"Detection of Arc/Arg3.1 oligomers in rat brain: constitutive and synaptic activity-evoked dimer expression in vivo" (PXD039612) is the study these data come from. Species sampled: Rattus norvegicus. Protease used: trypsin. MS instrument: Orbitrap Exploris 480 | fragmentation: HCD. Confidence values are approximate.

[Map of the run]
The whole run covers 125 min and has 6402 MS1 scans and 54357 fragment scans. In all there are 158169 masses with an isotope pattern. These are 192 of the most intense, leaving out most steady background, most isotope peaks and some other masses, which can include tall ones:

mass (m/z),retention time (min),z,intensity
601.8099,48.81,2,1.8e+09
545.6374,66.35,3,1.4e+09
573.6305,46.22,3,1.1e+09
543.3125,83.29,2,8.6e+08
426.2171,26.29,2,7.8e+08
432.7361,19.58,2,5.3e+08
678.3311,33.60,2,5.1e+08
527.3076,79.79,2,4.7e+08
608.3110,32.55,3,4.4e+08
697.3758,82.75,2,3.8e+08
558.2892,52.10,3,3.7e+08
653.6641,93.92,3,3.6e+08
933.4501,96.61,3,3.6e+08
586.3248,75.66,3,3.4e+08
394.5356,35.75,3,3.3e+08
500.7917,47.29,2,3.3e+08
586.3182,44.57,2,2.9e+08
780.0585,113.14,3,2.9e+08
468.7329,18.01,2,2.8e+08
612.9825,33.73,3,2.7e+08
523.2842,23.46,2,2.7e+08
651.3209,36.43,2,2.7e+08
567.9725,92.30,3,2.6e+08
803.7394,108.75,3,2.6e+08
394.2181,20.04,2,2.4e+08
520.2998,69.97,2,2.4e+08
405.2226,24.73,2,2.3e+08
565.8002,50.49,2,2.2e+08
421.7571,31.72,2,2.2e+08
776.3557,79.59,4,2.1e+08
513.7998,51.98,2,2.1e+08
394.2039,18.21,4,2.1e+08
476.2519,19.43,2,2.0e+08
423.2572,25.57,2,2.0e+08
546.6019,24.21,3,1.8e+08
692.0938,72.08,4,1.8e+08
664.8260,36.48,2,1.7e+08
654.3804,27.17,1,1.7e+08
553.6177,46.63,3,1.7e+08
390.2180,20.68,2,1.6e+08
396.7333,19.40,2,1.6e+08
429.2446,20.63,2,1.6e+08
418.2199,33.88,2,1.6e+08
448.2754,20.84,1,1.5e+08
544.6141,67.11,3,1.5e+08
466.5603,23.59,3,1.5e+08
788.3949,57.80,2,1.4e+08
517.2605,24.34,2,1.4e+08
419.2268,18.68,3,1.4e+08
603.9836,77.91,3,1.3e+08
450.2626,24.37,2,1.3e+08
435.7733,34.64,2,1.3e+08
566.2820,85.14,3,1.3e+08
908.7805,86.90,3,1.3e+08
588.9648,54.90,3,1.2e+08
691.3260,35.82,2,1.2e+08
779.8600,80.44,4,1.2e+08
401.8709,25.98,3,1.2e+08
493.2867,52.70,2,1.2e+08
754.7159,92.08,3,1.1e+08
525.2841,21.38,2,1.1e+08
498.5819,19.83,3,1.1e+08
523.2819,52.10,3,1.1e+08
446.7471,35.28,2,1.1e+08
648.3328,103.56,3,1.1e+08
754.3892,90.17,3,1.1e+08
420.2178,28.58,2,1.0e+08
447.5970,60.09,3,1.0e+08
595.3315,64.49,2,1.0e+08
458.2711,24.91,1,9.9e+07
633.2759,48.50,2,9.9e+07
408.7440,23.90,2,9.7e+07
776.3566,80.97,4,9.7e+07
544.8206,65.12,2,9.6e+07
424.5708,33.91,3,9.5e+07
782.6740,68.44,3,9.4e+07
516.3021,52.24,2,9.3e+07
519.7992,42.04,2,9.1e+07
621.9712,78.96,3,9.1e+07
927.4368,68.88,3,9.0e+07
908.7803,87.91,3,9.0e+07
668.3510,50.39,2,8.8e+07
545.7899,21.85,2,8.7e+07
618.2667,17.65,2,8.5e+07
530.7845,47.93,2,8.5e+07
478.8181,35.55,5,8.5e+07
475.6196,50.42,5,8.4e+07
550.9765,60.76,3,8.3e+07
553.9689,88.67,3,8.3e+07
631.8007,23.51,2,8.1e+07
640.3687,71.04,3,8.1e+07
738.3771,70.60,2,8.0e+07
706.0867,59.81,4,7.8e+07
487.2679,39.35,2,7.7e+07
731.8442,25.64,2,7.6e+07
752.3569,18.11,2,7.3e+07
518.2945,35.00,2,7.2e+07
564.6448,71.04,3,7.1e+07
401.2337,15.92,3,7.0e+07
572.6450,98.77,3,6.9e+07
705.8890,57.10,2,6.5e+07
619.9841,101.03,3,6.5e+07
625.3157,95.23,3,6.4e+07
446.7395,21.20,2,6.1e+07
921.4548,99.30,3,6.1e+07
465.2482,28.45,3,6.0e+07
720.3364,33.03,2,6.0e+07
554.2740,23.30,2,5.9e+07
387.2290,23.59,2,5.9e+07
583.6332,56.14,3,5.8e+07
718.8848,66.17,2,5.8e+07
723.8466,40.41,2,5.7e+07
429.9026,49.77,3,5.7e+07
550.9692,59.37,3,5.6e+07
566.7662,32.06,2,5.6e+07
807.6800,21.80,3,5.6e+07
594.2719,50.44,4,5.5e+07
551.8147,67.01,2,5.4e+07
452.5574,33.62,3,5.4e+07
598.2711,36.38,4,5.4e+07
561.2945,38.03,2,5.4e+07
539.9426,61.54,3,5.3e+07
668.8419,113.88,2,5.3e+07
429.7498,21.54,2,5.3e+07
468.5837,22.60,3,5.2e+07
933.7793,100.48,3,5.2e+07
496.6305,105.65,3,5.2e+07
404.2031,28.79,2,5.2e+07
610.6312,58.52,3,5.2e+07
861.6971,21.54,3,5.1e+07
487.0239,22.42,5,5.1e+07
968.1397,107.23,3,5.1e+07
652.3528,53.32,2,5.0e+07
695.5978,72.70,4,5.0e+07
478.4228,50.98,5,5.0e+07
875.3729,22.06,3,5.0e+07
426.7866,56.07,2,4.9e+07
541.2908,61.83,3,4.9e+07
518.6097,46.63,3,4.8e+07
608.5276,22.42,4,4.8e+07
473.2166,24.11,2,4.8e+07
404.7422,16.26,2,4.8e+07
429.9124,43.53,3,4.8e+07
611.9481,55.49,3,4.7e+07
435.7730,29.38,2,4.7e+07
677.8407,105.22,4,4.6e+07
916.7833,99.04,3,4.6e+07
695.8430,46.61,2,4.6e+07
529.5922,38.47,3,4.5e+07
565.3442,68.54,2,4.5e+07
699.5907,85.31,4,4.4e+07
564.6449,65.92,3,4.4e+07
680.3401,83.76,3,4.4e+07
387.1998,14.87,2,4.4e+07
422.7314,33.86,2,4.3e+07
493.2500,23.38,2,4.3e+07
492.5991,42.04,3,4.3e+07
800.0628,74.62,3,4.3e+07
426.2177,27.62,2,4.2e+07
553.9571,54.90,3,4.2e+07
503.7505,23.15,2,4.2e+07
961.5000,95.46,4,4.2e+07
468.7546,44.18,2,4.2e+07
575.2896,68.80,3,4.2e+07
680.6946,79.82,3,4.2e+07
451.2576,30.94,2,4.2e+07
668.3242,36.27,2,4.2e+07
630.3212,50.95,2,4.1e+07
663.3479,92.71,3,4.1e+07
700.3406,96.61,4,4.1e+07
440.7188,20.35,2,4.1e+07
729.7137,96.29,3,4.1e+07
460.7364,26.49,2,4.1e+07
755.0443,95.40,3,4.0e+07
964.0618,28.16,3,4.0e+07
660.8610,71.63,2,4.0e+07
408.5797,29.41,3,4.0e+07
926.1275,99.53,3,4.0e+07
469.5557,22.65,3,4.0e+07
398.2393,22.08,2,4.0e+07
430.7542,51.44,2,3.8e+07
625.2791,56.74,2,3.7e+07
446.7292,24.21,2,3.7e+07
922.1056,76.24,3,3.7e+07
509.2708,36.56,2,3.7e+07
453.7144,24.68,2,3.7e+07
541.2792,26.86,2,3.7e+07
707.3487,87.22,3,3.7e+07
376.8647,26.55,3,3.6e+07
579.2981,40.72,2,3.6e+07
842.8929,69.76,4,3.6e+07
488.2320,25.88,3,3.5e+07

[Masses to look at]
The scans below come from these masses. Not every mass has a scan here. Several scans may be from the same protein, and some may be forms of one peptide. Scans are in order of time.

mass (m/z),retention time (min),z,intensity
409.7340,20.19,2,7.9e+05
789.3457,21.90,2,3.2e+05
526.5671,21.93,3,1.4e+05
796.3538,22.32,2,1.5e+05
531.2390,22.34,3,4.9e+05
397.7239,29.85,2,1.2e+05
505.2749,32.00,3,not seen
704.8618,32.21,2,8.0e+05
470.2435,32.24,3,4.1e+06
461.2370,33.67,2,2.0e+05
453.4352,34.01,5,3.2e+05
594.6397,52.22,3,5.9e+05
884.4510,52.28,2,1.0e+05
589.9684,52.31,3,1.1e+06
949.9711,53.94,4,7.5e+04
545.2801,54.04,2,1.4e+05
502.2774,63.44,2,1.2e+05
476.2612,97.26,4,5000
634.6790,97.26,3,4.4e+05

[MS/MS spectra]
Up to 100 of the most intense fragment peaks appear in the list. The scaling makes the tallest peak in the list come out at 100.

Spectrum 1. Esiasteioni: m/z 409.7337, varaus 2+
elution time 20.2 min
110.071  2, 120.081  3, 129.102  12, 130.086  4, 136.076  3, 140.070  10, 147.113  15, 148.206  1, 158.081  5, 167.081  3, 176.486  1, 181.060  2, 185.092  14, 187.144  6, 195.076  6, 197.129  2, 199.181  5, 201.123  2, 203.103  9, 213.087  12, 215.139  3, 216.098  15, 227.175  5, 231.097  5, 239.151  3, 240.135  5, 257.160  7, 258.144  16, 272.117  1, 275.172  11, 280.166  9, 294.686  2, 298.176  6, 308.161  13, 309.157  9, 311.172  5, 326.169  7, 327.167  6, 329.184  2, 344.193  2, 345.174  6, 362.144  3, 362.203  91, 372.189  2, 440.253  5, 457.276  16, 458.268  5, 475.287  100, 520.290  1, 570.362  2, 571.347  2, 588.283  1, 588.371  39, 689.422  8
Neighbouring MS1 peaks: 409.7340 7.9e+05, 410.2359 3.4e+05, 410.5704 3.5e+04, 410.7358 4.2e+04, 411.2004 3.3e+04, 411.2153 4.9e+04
Proposed peptide: ETILSQK (confidence 0.99)
Source protein: Neuronal pentraxin-1 (Nptx1, P47971)
Peak assignments: 147.113 -> y1; 275.172 -> y2; 362.203 -> y3; 475.287 -> y4; 588.371 -> y5; 294.686 -> y5++; 689.422 -> y6; 231.097 -> b2; 129.102 -> y1-H2O; 130.086 -> y1-NH3; 257.160 -> y2-H2O; 258.144 -> y2-NH3; 344.193 -> y3-H2O; 345.174 -> y3-NH3; 457.276 -> y4-H2O; 570.362 -> y5-H2O; 571.347 -> y5-NH3; 213.087 -> b2-H2O; 326.169 -> b3-H2O; 203.103 -> a2; 187.144 -> int. TI-CO; 197.129 -> int. TI-H2O; 199.181 -> int. IL-CO; 201.123 -> int. LS; 215.139 -> int. TI; 216.098 -> int. SQ; 227.175 -> int. IL; 311.172 -> int. LSQ-H2O; 329.184 -> int. LSQ

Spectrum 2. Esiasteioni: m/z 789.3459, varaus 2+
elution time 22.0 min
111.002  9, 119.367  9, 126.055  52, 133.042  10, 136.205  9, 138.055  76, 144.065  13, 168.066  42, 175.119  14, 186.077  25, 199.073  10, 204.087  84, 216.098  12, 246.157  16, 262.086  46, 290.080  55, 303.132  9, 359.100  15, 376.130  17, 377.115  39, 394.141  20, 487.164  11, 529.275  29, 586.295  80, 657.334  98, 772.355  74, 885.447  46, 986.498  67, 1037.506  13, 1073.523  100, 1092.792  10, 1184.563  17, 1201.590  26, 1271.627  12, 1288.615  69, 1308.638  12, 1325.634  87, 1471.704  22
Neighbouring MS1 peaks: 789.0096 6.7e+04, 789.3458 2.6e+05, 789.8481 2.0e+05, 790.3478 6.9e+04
Proposed peptide: C(+57.02)ESQSTLDAGPGEAR (confidence 0.99)
Source protein: Neuronal pentraxin-1 (Nptx1, P47971)
Peak assignments: 175.119 -> y1; 246.157 -> y2; 529.275 -> y5; 586.295 -> y6; 657.334 -> y7; 772.355 -> y8; 885.447 -> y9; 986.498 -> y10; 1073.523 -> y11; 1201.590 -> y12; 1288.615 -> y13; 290.080 -> b2; 377.115 -> b3; 1184.563 -> y12-NH3; 359.100 -> b3-H2O; 487.164 -> b4-H2O; 133.042 -> a1; 262.086 -> a2; 216.098 -> int. SQ; 303.132 -> int. SQS

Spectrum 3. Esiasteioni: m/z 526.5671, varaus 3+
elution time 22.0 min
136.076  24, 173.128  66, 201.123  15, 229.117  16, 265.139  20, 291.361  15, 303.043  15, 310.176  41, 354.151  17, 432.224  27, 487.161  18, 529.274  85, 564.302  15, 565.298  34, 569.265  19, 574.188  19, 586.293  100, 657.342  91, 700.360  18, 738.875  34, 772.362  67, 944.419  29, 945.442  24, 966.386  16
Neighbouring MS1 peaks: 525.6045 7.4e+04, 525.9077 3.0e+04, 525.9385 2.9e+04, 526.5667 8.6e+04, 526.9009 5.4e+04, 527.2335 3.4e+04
The same neutral mass as scan 2, in a different charge state and at about the same time. Shared peaks include that scan's y5, y6, y7 and y8.
Proposed peptide: C(+57.02)ESQSTLDAGPGEAR (confidence 0.90)
Source protein: Neuronal pentraxin-1 (Nptx1, P47971)
Peak assignments: 432.224 -> y4; 529.274 -> y5; 265.139 -> y5++; 586.293 -> y6; 657.342 -> y7; 772.362 -> y8; 569.265 -> y6-NH3; 487.161 -> b4-H2O; 574.188 -> b5-H2O; 201.123 -> int. LD-CO; 229.117 -> int. LD

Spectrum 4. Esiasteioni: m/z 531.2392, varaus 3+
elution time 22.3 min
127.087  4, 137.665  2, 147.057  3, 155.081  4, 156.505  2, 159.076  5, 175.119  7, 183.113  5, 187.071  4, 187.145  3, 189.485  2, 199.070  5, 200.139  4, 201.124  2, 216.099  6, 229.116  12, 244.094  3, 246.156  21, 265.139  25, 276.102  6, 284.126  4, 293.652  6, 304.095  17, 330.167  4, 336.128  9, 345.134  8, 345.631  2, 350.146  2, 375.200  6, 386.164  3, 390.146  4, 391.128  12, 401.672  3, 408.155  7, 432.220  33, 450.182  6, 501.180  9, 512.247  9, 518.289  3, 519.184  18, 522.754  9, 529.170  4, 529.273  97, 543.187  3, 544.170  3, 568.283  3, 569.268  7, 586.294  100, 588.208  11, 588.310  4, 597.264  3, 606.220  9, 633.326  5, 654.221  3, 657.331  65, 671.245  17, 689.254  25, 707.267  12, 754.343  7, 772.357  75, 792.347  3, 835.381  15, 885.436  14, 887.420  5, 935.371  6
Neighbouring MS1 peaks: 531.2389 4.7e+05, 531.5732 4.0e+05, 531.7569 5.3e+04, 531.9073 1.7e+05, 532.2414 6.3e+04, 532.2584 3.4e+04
Compared with scan 3, the neutral mass is about 14.02 Da heavier. Recurring here: scan 3's y4, y5, y5++, y6, y7 and y8.
Proposed peptide: C(+57.02)E(+14.02)SQSTLDAGPGEAR (confidence 0.90)
Source protein: Neuronal pentraxin-1 (Nptx1, P47971)
Peak assignments: 175.119 -> y1; 246.156 -> y2; 375.200 -> y3; 432.220 -> y4; 529.273 -> y5; 265.139 -> y5++; 586.294 -> y6; 293.652 -> y6++; 657.331 -> y7; 772.357 -> y8; 885.436 -> y9; 304.095 -> b2; 391.128 -> b3; 519.184 -> b4; 606.220 -> b5; 707.267 -> b6; 935.371 -> b8; 512.247 -> y5-NH3; 568.283 -> y6-H2O; 569.268 -> y6-NH3; 754.343 -> y8-H2O; 501.180 -> b4-H2O; 588.208 -> b5-H2O; 689.254 -> b6-H2O; 276.102 -> a2; 127.087 -> int. GP-CO; 155.081 -> int. GP; 159.076 -> int. DA-CO; 187.071 -> int. DA; 201.124 -> int. LD-CO; 216.099 -> int. SQ; 229.116 -> int. LD; 244.094 -> int. DAG; 284.126 -> int. PGE; 330.167 -> int. TLD

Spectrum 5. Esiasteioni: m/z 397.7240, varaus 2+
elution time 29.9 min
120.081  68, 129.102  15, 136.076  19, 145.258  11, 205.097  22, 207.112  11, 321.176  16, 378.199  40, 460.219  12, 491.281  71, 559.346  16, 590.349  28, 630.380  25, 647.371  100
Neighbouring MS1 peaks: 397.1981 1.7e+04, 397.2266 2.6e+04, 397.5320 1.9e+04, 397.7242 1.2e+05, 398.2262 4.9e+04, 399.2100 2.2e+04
Proposed peptide: FGVLGSSK (confidence 0.99)
Source protein: 1-acylglycerol-3-phosphate O-acyltransferase 3 (Predicted), isoform CRA_b (Agpat3, A6JK33)
Peak assignments: 321.176 -> y3; 378.199 -> y4; 491.281 -> y5; 590.349 -> y6; 647.371 -> y7; 205.097 -> b2; 129.102 -> y1-H2O; 120.081 -> imm. F

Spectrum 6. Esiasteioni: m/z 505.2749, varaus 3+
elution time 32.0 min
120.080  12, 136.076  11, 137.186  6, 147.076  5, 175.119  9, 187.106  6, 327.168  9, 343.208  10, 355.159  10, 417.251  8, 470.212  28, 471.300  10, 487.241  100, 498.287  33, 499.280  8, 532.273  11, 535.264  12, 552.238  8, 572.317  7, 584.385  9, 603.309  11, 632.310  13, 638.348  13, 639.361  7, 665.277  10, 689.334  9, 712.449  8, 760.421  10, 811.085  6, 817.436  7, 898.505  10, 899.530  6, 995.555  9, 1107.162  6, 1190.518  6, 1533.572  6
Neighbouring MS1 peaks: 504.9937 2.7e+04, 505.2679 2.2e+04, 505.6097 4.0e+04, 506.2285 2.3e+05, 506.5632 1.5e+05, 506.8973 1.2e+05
Proposed peptide: QSGVFPGEQIKPAR (confidence 0.99)
Source protein: 1-acylglycerol-3-phosphate O-acyltransferase 3 (Predicted), isoform CRA_b (Agpat3, A6JK33)
Peak assignments: 175.119 -> y1; 343.208 -> y3; 471.300 -> y4; 584.385 -> y5; 712.449 -> y6; 898.505 -> y8; 995.555 -> y9; 498.287 -> y9++; 355.159 -> b4-NH3; 499.280 -> precursor-H2O+++; 120.080 -> imm. F

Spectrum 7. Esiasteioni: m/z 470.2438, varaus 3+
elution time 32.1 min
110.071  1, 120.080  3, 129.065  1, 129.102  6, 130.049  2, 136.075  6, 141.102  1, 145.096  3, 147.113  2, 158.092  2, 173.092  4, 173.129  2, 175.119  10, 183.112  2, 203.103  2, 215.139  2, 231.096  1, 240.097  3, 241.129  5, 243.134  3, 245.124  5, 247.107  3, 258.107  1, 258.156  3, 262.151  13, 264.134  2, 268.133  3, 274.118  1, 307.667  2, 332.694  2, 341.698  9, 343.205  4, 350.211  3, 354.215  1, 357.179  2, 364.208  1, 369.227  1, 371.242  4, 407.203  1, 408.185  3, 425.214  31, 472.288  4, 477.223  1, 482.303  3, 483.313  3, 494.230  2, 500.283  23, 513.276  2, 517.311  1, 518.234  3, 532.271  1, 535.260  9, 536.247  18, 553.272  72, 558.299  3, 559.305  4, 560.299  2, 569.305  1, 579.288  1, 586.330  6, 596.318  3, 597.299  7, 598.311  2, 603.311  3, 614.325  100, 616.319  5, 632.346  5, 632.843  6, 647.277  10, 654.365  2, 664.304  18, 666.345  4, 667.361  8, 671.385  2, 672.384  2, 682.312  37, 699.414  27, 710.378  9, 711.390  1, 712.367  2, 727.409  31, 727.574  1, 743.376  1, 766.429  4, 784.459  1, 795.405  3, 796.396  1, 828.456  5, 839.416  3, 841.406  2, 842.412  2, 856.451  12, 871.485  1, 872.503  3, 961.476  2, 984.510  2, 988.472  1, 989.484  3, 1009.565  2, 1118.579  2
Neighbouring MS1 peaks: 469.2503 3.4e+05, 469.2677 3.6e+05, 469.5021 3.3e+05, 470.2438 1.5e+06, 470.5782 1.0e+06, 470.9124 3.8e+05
Proposed peptide: TRLENLEQYSR (confidence 0.99)
Source protein: Neuronal pentraxin-1 (Nptx1, P47971)
Peak assignments: 175.119 -> y1; 262.151 -> y2; 425.214 -> y3; 553.272 -> y4; 682.312 -> y5; 795.405 -> y6; 258.156 -> b2; 371.242 -> b3; 500.283 -> b4; 614.325 -> b5; 307.667 -> b5++; 727.409 -> b6; 364.208 -> b6++; 856.451 -> b7; 984.510 -> b8; 158.092 -> y1-NH3; 245.124 -> y2-NH3; 407.203 -> y3-H2O; 408.185 -> y3-NH3; 535.260 -> y4-H2O; 536.247 -> y4-NH3; 268.133 -> y4-H2O++; 664.304 -> y5-H2O; 241.129 -> b2-NH3; 354.215 -> b3-NH3; 596.318 -> b5-H2O; 597.299 -> b5-NH3; 710.378 -> b6-NH3; 472.288 -> a4; 586.330 -> a5; 699.414 -> a6; 828.456 -> a7; 215.139 -> int. LE-CO; 240.097 -> int. EQ-H2O; 243.134 -> int. LE; 258.107 -> int. EQ; 357.179 -> int. LEN; 513.276 -> int. RLEN; 136.075 -> imm. Y

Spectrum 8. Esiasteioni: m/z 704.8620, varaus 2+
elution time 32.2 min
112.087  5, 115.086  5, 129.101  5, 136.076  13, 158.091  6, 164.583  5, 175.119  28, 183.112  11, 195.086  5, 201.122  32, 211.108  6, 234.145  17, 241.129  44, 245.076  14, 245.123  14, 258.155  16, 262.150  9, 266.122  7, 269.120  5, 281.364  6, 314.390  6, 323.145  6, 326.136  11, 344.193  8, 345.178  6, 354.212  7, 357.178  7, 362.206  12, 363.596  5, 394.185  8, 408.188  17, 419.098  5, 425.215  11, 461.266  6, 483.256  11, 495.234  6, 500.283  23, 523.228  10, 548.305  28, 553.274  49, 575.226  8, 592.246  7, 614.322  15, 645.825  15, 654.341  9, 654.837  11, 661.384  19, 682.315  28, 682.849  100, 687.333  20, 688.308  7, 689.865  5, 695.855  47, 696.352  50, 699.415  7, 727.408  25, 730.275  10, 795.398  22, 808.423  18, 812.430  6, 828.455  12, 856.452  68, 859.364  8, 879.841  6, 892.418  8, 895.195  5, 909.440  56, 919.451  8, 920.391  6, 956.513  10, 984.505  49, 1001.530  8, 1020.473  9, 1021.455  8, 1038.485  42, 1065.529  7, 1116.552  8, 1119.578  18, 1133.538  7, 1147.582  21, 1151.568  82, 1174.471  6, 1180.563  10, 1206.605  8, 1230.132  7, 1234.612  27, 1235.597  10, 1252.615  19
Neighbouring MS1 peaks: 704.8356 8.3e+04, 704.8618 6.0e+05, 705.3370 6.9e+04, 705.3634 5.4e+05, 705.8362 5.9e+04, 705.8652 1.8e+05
Same neutral mass as scan 7, at another charge and at about the same time. Recurring here: that scan's b7, b8, y1, y2, y3, y4, y5 and y6.
Proposed peptide: TRLENLEQYSR (confidence 0.99)
Source protein: Neuronal pentraxin-1 (Nptx1, P47971)
Peak assignments: 175.119 -> y1; 262.150 -> y2; 425.215 -> y3; 553.274 -> y4; 682.315 -> y5; 795.398 -> y6; 909.440 -> y7; 1038.485 -> y8; 1151.568 -> y9; 654.341 -> y10++; 258.155 -> b2; 500.283 -> b4; 614.322 -> b5; 727.408 -> b6; 856.452 -> b7; 984.505 -> b8; 1147.582 -> b9; 1234.612 -> b10; 158.091 -> y1-NH3; 245.123 -> y2-NH3; 408.188 -> y3-NH3; 892.418 -> y7-NH3; 1020.473 -> y8-H2O; 1021.455 -> y8-NH3; 645.825 -> y10-NH3++; 241.129 -> b2-NH3; 354.212 -> b3-NH3; 483.256 -> b4-NH3; 699.415 -> a6; 828.455 -> a7; 956.513 -> a8; 1119.578 -> a9; 1206.605 -> a10; 695.855 -> precursor-H2O++; 696.352 -> precursor-NH3++; 357.178 -> int. LEN; 112.087 -> imm. R-NH3; 136.076 -> imm. Y; 654.837 -> y10++ 13C
Likely interfering peptide: EVDEQM(+15.99)LSVQSK (2+), giving 234.145 -> y2; 362.206 -> y3; 548.305 -> y5; 661.384 -> y6; 808.423 -> y7; 1065.529 -> y9

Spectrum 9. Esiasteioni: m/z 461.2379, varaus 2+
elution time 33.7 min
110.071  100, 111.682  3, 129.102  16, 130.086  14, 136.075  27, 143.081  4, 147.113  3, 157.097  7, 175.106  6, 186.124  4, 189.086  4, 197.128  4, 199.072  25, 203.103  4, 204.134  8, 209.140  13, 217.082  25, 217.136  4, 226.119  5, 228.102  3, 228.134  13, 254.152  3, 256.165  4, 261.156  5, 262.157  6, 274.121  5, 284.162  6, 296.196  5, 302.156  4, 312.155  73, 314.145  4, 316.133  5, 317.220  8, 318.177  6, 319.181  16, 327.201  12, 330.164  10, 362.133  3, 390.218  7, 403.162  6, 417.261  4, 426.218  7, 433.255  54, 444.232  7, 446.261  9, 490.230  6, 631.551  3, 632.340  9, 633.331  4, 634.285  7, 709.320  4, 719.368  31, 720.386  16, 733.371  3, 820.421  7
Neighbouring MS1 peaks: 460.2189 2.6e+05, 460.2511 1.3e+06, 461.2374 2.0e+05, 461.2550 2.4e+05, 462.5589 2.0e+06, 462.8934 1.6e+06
Proposed peptide: TTSWELGK (confidence 0.99)
Source protein: Alanyl-tRNA editing protein Aarsd1 (Aarsd1, Q5XI97)
Peak assignments: 147.113 -> y1; 204.134 -> y2; 317.220 -> y3; 446.261 -> y4; 632.340 -> y5; 719.368 -> y6; 820.421 -> y7; 203.103 -> b2; 129.102 -> y1-H2O; 130.086 -> y1-NH3; 186.124 -> y2-H2O; 175.106 -> a2

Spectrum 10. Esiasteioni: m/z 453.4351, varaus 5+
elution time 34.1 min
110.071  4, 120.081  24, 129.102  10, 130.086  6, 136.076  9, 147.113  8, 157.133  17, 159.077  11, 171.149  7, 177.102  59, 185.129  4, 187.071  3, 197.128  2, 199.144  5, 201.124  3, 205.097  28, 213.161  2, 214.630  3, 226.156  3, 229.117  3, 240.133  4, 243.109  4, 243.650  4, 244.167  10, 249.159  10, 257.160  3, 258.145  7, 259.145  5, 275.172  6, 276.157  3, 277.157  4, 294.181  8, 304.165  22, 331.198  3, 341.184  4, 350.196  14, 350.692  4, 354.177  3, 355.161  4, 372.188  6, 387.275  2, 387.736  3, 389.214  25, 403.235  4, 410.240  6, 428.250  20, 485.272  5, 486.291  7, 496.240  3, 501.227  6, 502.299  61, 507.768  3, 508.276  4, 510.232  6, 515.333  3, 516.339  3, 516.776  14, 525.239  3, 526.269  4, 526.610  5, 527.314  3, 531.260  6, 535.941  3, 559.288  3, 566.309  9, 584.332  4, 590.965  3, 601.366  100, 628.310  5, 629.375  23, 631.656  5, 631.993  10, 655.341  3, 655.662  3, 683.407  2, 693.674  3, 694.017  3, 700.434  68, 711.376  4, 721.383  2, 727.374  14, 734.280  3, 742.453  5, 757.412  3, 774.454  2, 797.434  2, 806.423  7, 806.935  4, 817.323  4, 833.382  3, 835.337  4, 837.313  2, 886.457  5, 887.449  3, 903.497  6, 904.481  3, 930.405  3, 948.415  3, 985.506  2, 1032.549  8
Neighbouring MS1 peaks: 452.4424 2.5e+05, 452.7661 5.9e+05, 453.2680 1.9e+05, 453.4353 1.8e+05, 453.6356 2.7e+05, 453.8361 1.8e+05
Proposed peptide: ALDASGHHETLVEEQRPVFK (confidence 0.99)
Source protein: Integrin alpha FG-GAP repeat containing 2 (Itfg2, A0ABK0LWZ2)
Peak assignments: 147.113 -> y1; 294.181 -> y2; 197.128 -> y3++; 774.454 -> y6; 387.736 -> y6++; 903.497 -> y7; 1032.549 -> y8; 516.776 -> y8++; 566.309 -> y9++; 806.423 -> y13++; 631.656 -> y16+++; 655.341 -> y17+++; 693.674 -> y18+++; 185.129 -> b2; 510.232 -> b10++; 985.506 -> b18++; 129.102 -> y1-H2O; 130.086 -> y1-NH3; 277.157 -> y2-NH3; 629.375 -> y5-NH3; 507.768 -> y8-H2O++; 797.434 -> y13-H2O++; 501.227 -> b10-H2O++; 157.133 -> a2; 110.071 -> imm. H; 120.081 -> imm. F; 631.993 -> y16+++ 13C
Likely interfering peptide: GFVVINQK (2+), giving 205.097 -> b2; 275.172 -> y2; 304.165 -> b3; 389.214 -> y3; 403.235 -> b4; 502.299 -> y4; 601.366 -> y5; 700.434 -> y6

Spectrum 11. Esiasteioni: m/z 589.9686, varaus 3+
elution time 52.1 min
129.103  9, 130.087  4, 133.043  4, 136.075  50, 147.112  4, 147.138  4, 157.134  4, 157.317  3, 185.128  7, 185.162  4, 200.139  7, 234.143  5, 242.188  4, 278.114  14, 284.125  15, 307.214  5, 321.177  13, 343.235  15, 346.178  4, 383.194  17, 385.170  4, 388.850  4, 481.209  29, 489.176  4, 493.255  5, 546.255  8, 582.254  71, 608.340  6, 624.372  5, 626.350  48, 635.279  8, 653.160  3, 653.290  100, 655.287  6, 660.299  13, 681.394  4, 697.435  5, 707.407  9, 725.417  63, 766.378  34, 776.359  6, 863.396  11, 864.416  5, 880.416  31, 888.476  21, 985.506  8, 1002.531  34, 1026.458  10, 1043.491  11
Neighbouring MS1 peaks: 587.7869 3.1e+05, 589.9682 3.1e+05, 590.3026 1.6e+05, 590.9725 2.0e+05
Proposed peptide: KLTPGEVYNLATC(+57.02)SSK (confidence 0.99)
Source protein: Neuronal pentraxin-1 (Nptx1, P47971)
Peak assignments: 147.112 -> y1; 234.143 -> y2; 321.177 -> y3; 481.209 -> y4; 582.254 -> y5; 653.290 -> y6; 766.378 -> y7; 880.416 -> y8; 1043.491 -> y9; 242.188 -> b2; 343.235 -> b3; 626.350 -> b6; 725.417 -> b7; 888.476 -> b8; 1002.531 -> b9; 129.103 -> y1-H2O; 130.087 -> y1-NH3; 635.279 -> y6-H2O; 863.396 -> y8-NH3; 1026.458 -> y9-NH3; 608.340 -> b6-H2O; 707.407 -> b7-H2O; 985.506 -> b9-NH3; 493.255 -> b9-NH3++; 157.134 -> int. LA-CO; 185.128 -> int. LA; 278.114 -> int. YN; 284.125 -> int. PGE; 383.194 -> int. PGEV; 385.170 -> int. TPGE; 546.255 -> int. PGEVY; 660.299 -> int. PGEVYN; 133.043 -> imm. C(cam); 136.075 -> imm. Y

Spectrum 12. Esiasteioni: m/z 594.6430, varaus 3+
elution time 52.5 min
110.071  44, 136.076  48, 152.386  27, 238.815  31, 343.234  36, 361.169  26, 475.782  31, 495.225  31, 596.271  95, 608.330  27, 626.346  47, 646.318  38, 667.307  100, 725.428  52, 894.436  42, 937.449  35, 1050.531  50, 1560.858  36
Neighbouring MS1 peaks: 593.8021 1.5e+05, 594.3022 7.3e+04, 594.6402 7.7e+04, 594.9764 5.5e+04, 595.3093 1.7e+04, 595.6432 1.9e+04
Proposed peptide: KLTPGEVYNLATC(+71.04)SSK (confidence 0.40)
Source protein: Neuronal pentraxin-1 (Nptx1, P47971), if the peptide is right
Peak assignments: 495.225 -> y4; 596.271 -> y5; 667.307 -> y6; 894.436 -> y8; 343.234 -> b3; 626.346 -> b6; 725.428 -> b7; 136.076 -> imm. Y

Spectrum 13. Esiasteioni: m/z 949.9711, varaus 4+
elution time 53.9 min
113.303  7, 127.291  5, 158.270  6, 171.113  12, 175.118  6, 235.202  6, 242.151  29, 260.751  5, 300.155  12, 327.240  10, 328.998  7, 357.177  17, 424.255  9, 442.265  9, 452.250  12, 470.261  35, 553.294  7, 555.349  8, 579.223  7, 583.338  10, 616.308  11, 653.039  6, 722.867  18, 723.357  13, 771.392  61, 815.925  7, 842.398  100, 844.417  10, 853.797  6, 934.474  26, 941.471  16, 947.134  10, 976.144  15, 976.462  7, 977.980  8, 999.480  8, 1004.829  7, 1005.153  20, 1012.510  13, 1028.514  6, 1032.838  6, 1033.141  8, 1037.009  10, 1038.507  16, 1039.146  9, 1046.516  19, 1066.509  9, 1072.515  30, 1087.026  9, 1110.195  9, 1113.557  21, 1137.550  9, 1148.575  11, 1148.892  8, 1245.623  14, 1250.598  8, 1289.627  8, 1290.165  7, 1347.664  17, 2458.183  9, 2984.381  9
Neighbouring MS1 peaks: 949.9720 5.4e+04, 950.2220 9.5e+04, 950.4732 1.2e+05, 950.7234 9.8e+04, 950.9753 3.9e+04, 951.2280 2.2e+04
Proposed peptide: IGALDLTTSSSSSSPTTVHSPAASPPPHTAVPESAPADR (confidence 0.98)
Source protein: RAS protein-specific guanine nucleotide-releasing factor 2 (AABR07007642.1, A0ABK0LMJ3)
Peak assignments: 175.118 -> y1; 616.308 -> y6; 842.398 -> y8; 941.471 -> y9; 1012.510 -> y10; 1113.557 -> y11; 1250.598 -> y12; 1347.664 -> y13; 722.867 -> y14++; 771.392 -> y15++; 934.474 -> y19++; 977.980 -> y20++; 1245.623 -> y25++; 1004.829 -> y31+++; 1038.507 -> y32+++; 171.113 -> b2; 242.151 -> b3; 470.261 -> b5; 583.338 -> b6; 1087.026 -> y22-H2O++; 1137.550 -> y23-H2O++; 452.250 -> b5-H2O; 1028.514 -> b11-H2O; 1289.627 -> b14-H2O; 442.265 -> a5; 555.349 -> a6; 300.155 -> int. ALD; 357.177 -> int. GALD

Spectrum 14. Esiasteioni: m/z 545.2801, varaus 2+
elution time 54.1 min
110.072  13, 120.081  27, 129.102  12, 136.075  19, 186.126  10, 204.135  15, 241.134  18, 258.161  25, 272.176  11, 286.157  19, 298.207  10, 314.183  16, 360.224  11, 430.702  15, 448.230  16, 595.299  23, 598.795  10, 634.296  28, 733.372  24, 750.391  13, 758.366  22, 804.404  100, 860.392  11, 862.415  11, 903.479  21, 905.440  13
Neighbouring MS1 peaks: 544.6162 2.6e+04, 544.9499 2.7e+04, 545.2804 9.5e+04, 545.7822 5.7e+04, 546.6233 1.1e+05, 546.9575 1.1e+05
Proposed peptide: WVAVADIC(+57.02)R (confidence 0.99)
Source protein: RAS protein-specific guanine nucleotide-releasing factor 2 (AABR07007642.1, A0ABK0LMJ3) (or a close relative)
Peak assignments: 448.230 -> y3; 634.296 -> y5; 733.372 -> y6; 804.404 -> y7; 903.479 -> y8; 286.157 -> b2; 258.161 -> a2

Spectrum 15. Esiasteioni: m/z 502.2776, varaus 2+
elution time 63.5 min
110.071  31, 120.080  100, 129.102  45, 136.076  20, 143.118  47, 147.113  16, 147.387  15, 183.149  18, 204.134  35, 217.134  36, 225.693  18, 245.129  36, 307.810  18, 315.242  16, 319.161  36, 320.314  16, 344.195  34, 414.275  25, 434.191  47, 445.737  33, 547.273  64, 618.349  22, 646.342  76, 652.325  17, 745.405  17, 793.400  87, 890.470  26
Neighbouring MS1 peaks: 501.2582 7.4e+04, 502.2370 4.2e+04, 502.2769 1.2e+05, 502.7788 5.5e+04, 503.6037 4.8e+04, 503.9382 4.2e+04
Proposed peptide: LPFVIN(+0.98)DGK (confidence 0.99)
Source protein: Neuronal pentraxin-1 (Nptx1, P47971)
Peak assignments: 147.113 -> y1; 204.134 -> y2; 319.161 -> y3; 434.191 -> y4; 547.273 -> y5; 646.342 -> y6; 793.400 -> y7; 890.470 -> y8; 445.737 -> y8++; 129.102 -> y1-H2O; 183.149 -> a2; 217.134 -> int. PF-CO; 245.129 -> int. PF; 344.195 -> int. PFV; 120.080 -> imm. F

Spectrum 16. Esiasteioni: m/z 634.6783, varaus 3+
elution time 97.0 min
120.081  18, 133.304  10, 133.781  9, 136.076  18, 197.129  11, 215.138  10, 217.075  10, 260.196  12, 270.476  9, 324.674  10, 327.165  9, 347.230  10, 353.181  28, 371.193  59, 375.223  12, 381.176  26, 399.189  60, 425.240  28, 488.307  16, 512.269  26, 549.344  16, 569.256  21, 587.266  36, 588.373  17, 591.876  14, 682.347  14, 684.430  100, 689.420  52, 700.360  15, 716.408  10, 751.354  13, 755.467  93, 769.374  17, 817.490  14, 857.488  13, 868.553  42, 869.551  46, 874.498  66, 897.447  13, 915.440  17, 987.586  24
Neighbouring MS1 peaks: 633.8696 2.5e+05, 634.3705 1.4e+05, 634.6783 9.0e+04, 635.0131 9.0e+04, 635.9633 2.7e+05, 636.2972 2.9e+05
Proposed peptide: TPASETLSQLGQTLQSLK (confidence 0.98)
Source protein: Neuronal pentraxin-1 (Nptx1, P47971)
Peak assignments: 260.196 -> y2; 347.230 -> y3; 588.373 -> y5; 689.420 -> y6; 817.490 -> y7; 874.498 -> y8; 987.586 -> y9; 587.266 -> b6; 700.360 -> b7; 915.440 -> b9; 857.488 -> y8-NH3; 569.256 -> b6-H2O; 682.347 -> b7-H2O; 769.374 -> b8-H2O; 897.447 -> b9-H2O

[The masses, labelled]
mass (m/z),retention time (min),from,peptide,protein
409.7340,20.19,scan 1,ETILSQK,Nptx1
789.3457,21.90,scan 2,C(+57.02)ESQSTLDAGPGEAR,Nptx1
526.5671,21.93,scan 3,C(+57.02)ESQSTLDAGPGEAR,Nptx1
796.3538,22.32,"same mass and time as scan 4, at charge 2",C(+57.02)E(+14.02)SQSTLDAGPGEAR,Nptx1
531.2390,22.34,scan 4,C(+57.02)E(+14.02)SQSTLDAGPGEAR,Nptx1
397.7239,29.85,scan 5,FGVLGSSK,Agpat3
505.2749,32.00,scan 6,QSGVFPGEQIKPAR,Agpat3
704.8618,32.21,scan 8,TRLENLEQYSR,Nptx1
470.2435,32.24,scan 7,TRLENLEQYSR,Nptx1
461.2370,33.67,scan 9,TTSWELGK,Aarsd1
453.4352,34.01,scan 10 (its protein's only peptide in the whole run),ALDASGHHETLVEEQRPVFK,Itfg2 (rests on one peptide)
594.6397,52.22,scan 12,KLTPGEVYNLATC(+71.04)SSK (only a guess),"Nptx1, if the peptide is right"
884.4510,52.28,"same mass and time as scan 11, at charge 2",KLTPGEVYNLATC(+57.02)SSK,Nptx1
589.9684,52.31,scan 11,KLTPGEVYNLATC(+57.02)SSK,Nptx1
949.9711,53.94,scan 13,IGALDLTTSSSSSSPTTVHSPAASPPPHTAVPESAPADR,RAS protein-specific guanine nucleotide-releasing factor 2 (A0ABK0LMJ3)
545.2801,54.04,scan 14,WVAVADIC(+57.02)R,RAS protein-specific guanine nucleotide-releasing factor 2 (A0ABK0LMJ3) (or a close relative)
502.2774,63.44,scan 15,LPFVIN(+0.98)DGK,Nptx1
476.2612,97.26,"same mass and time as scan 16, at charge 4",TPASETLSQLGQTLQSLK,Nptx1
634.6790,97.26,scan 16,TPASETLSQLGQTLQSLK,Nptx1

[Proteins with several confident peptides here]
- Scans 1, 2, 3, 4, 7, 8, 11, 15 and 16: 6 peptides of Neuronal pentraxin-1 (Nptx1, P47971). These scans cover residues 70-76, 89-103, 124-152, 303-311 and 385-400 of its 432 residues. Scan 12 may belong here too.
- Scans 5 and 6: 2 peptides of 1-acylglycerol-3-phosphate O-acyltransferase 3 (Predicted), isoform CRA_b (Agpat3, A6JK33). These scans cover residues 112-119 and 290-303 of its 376 residues.
- Scans 13 and 14: 2 peptides of RAS protein-specific guanine nucleotide-releasing factor 2 (AABR07007642.1, A0ABK0LMJ3). These scans cover residues 680-718 and 955-963 of its 1115 residues. 1 of the peptides could also come from a close relative.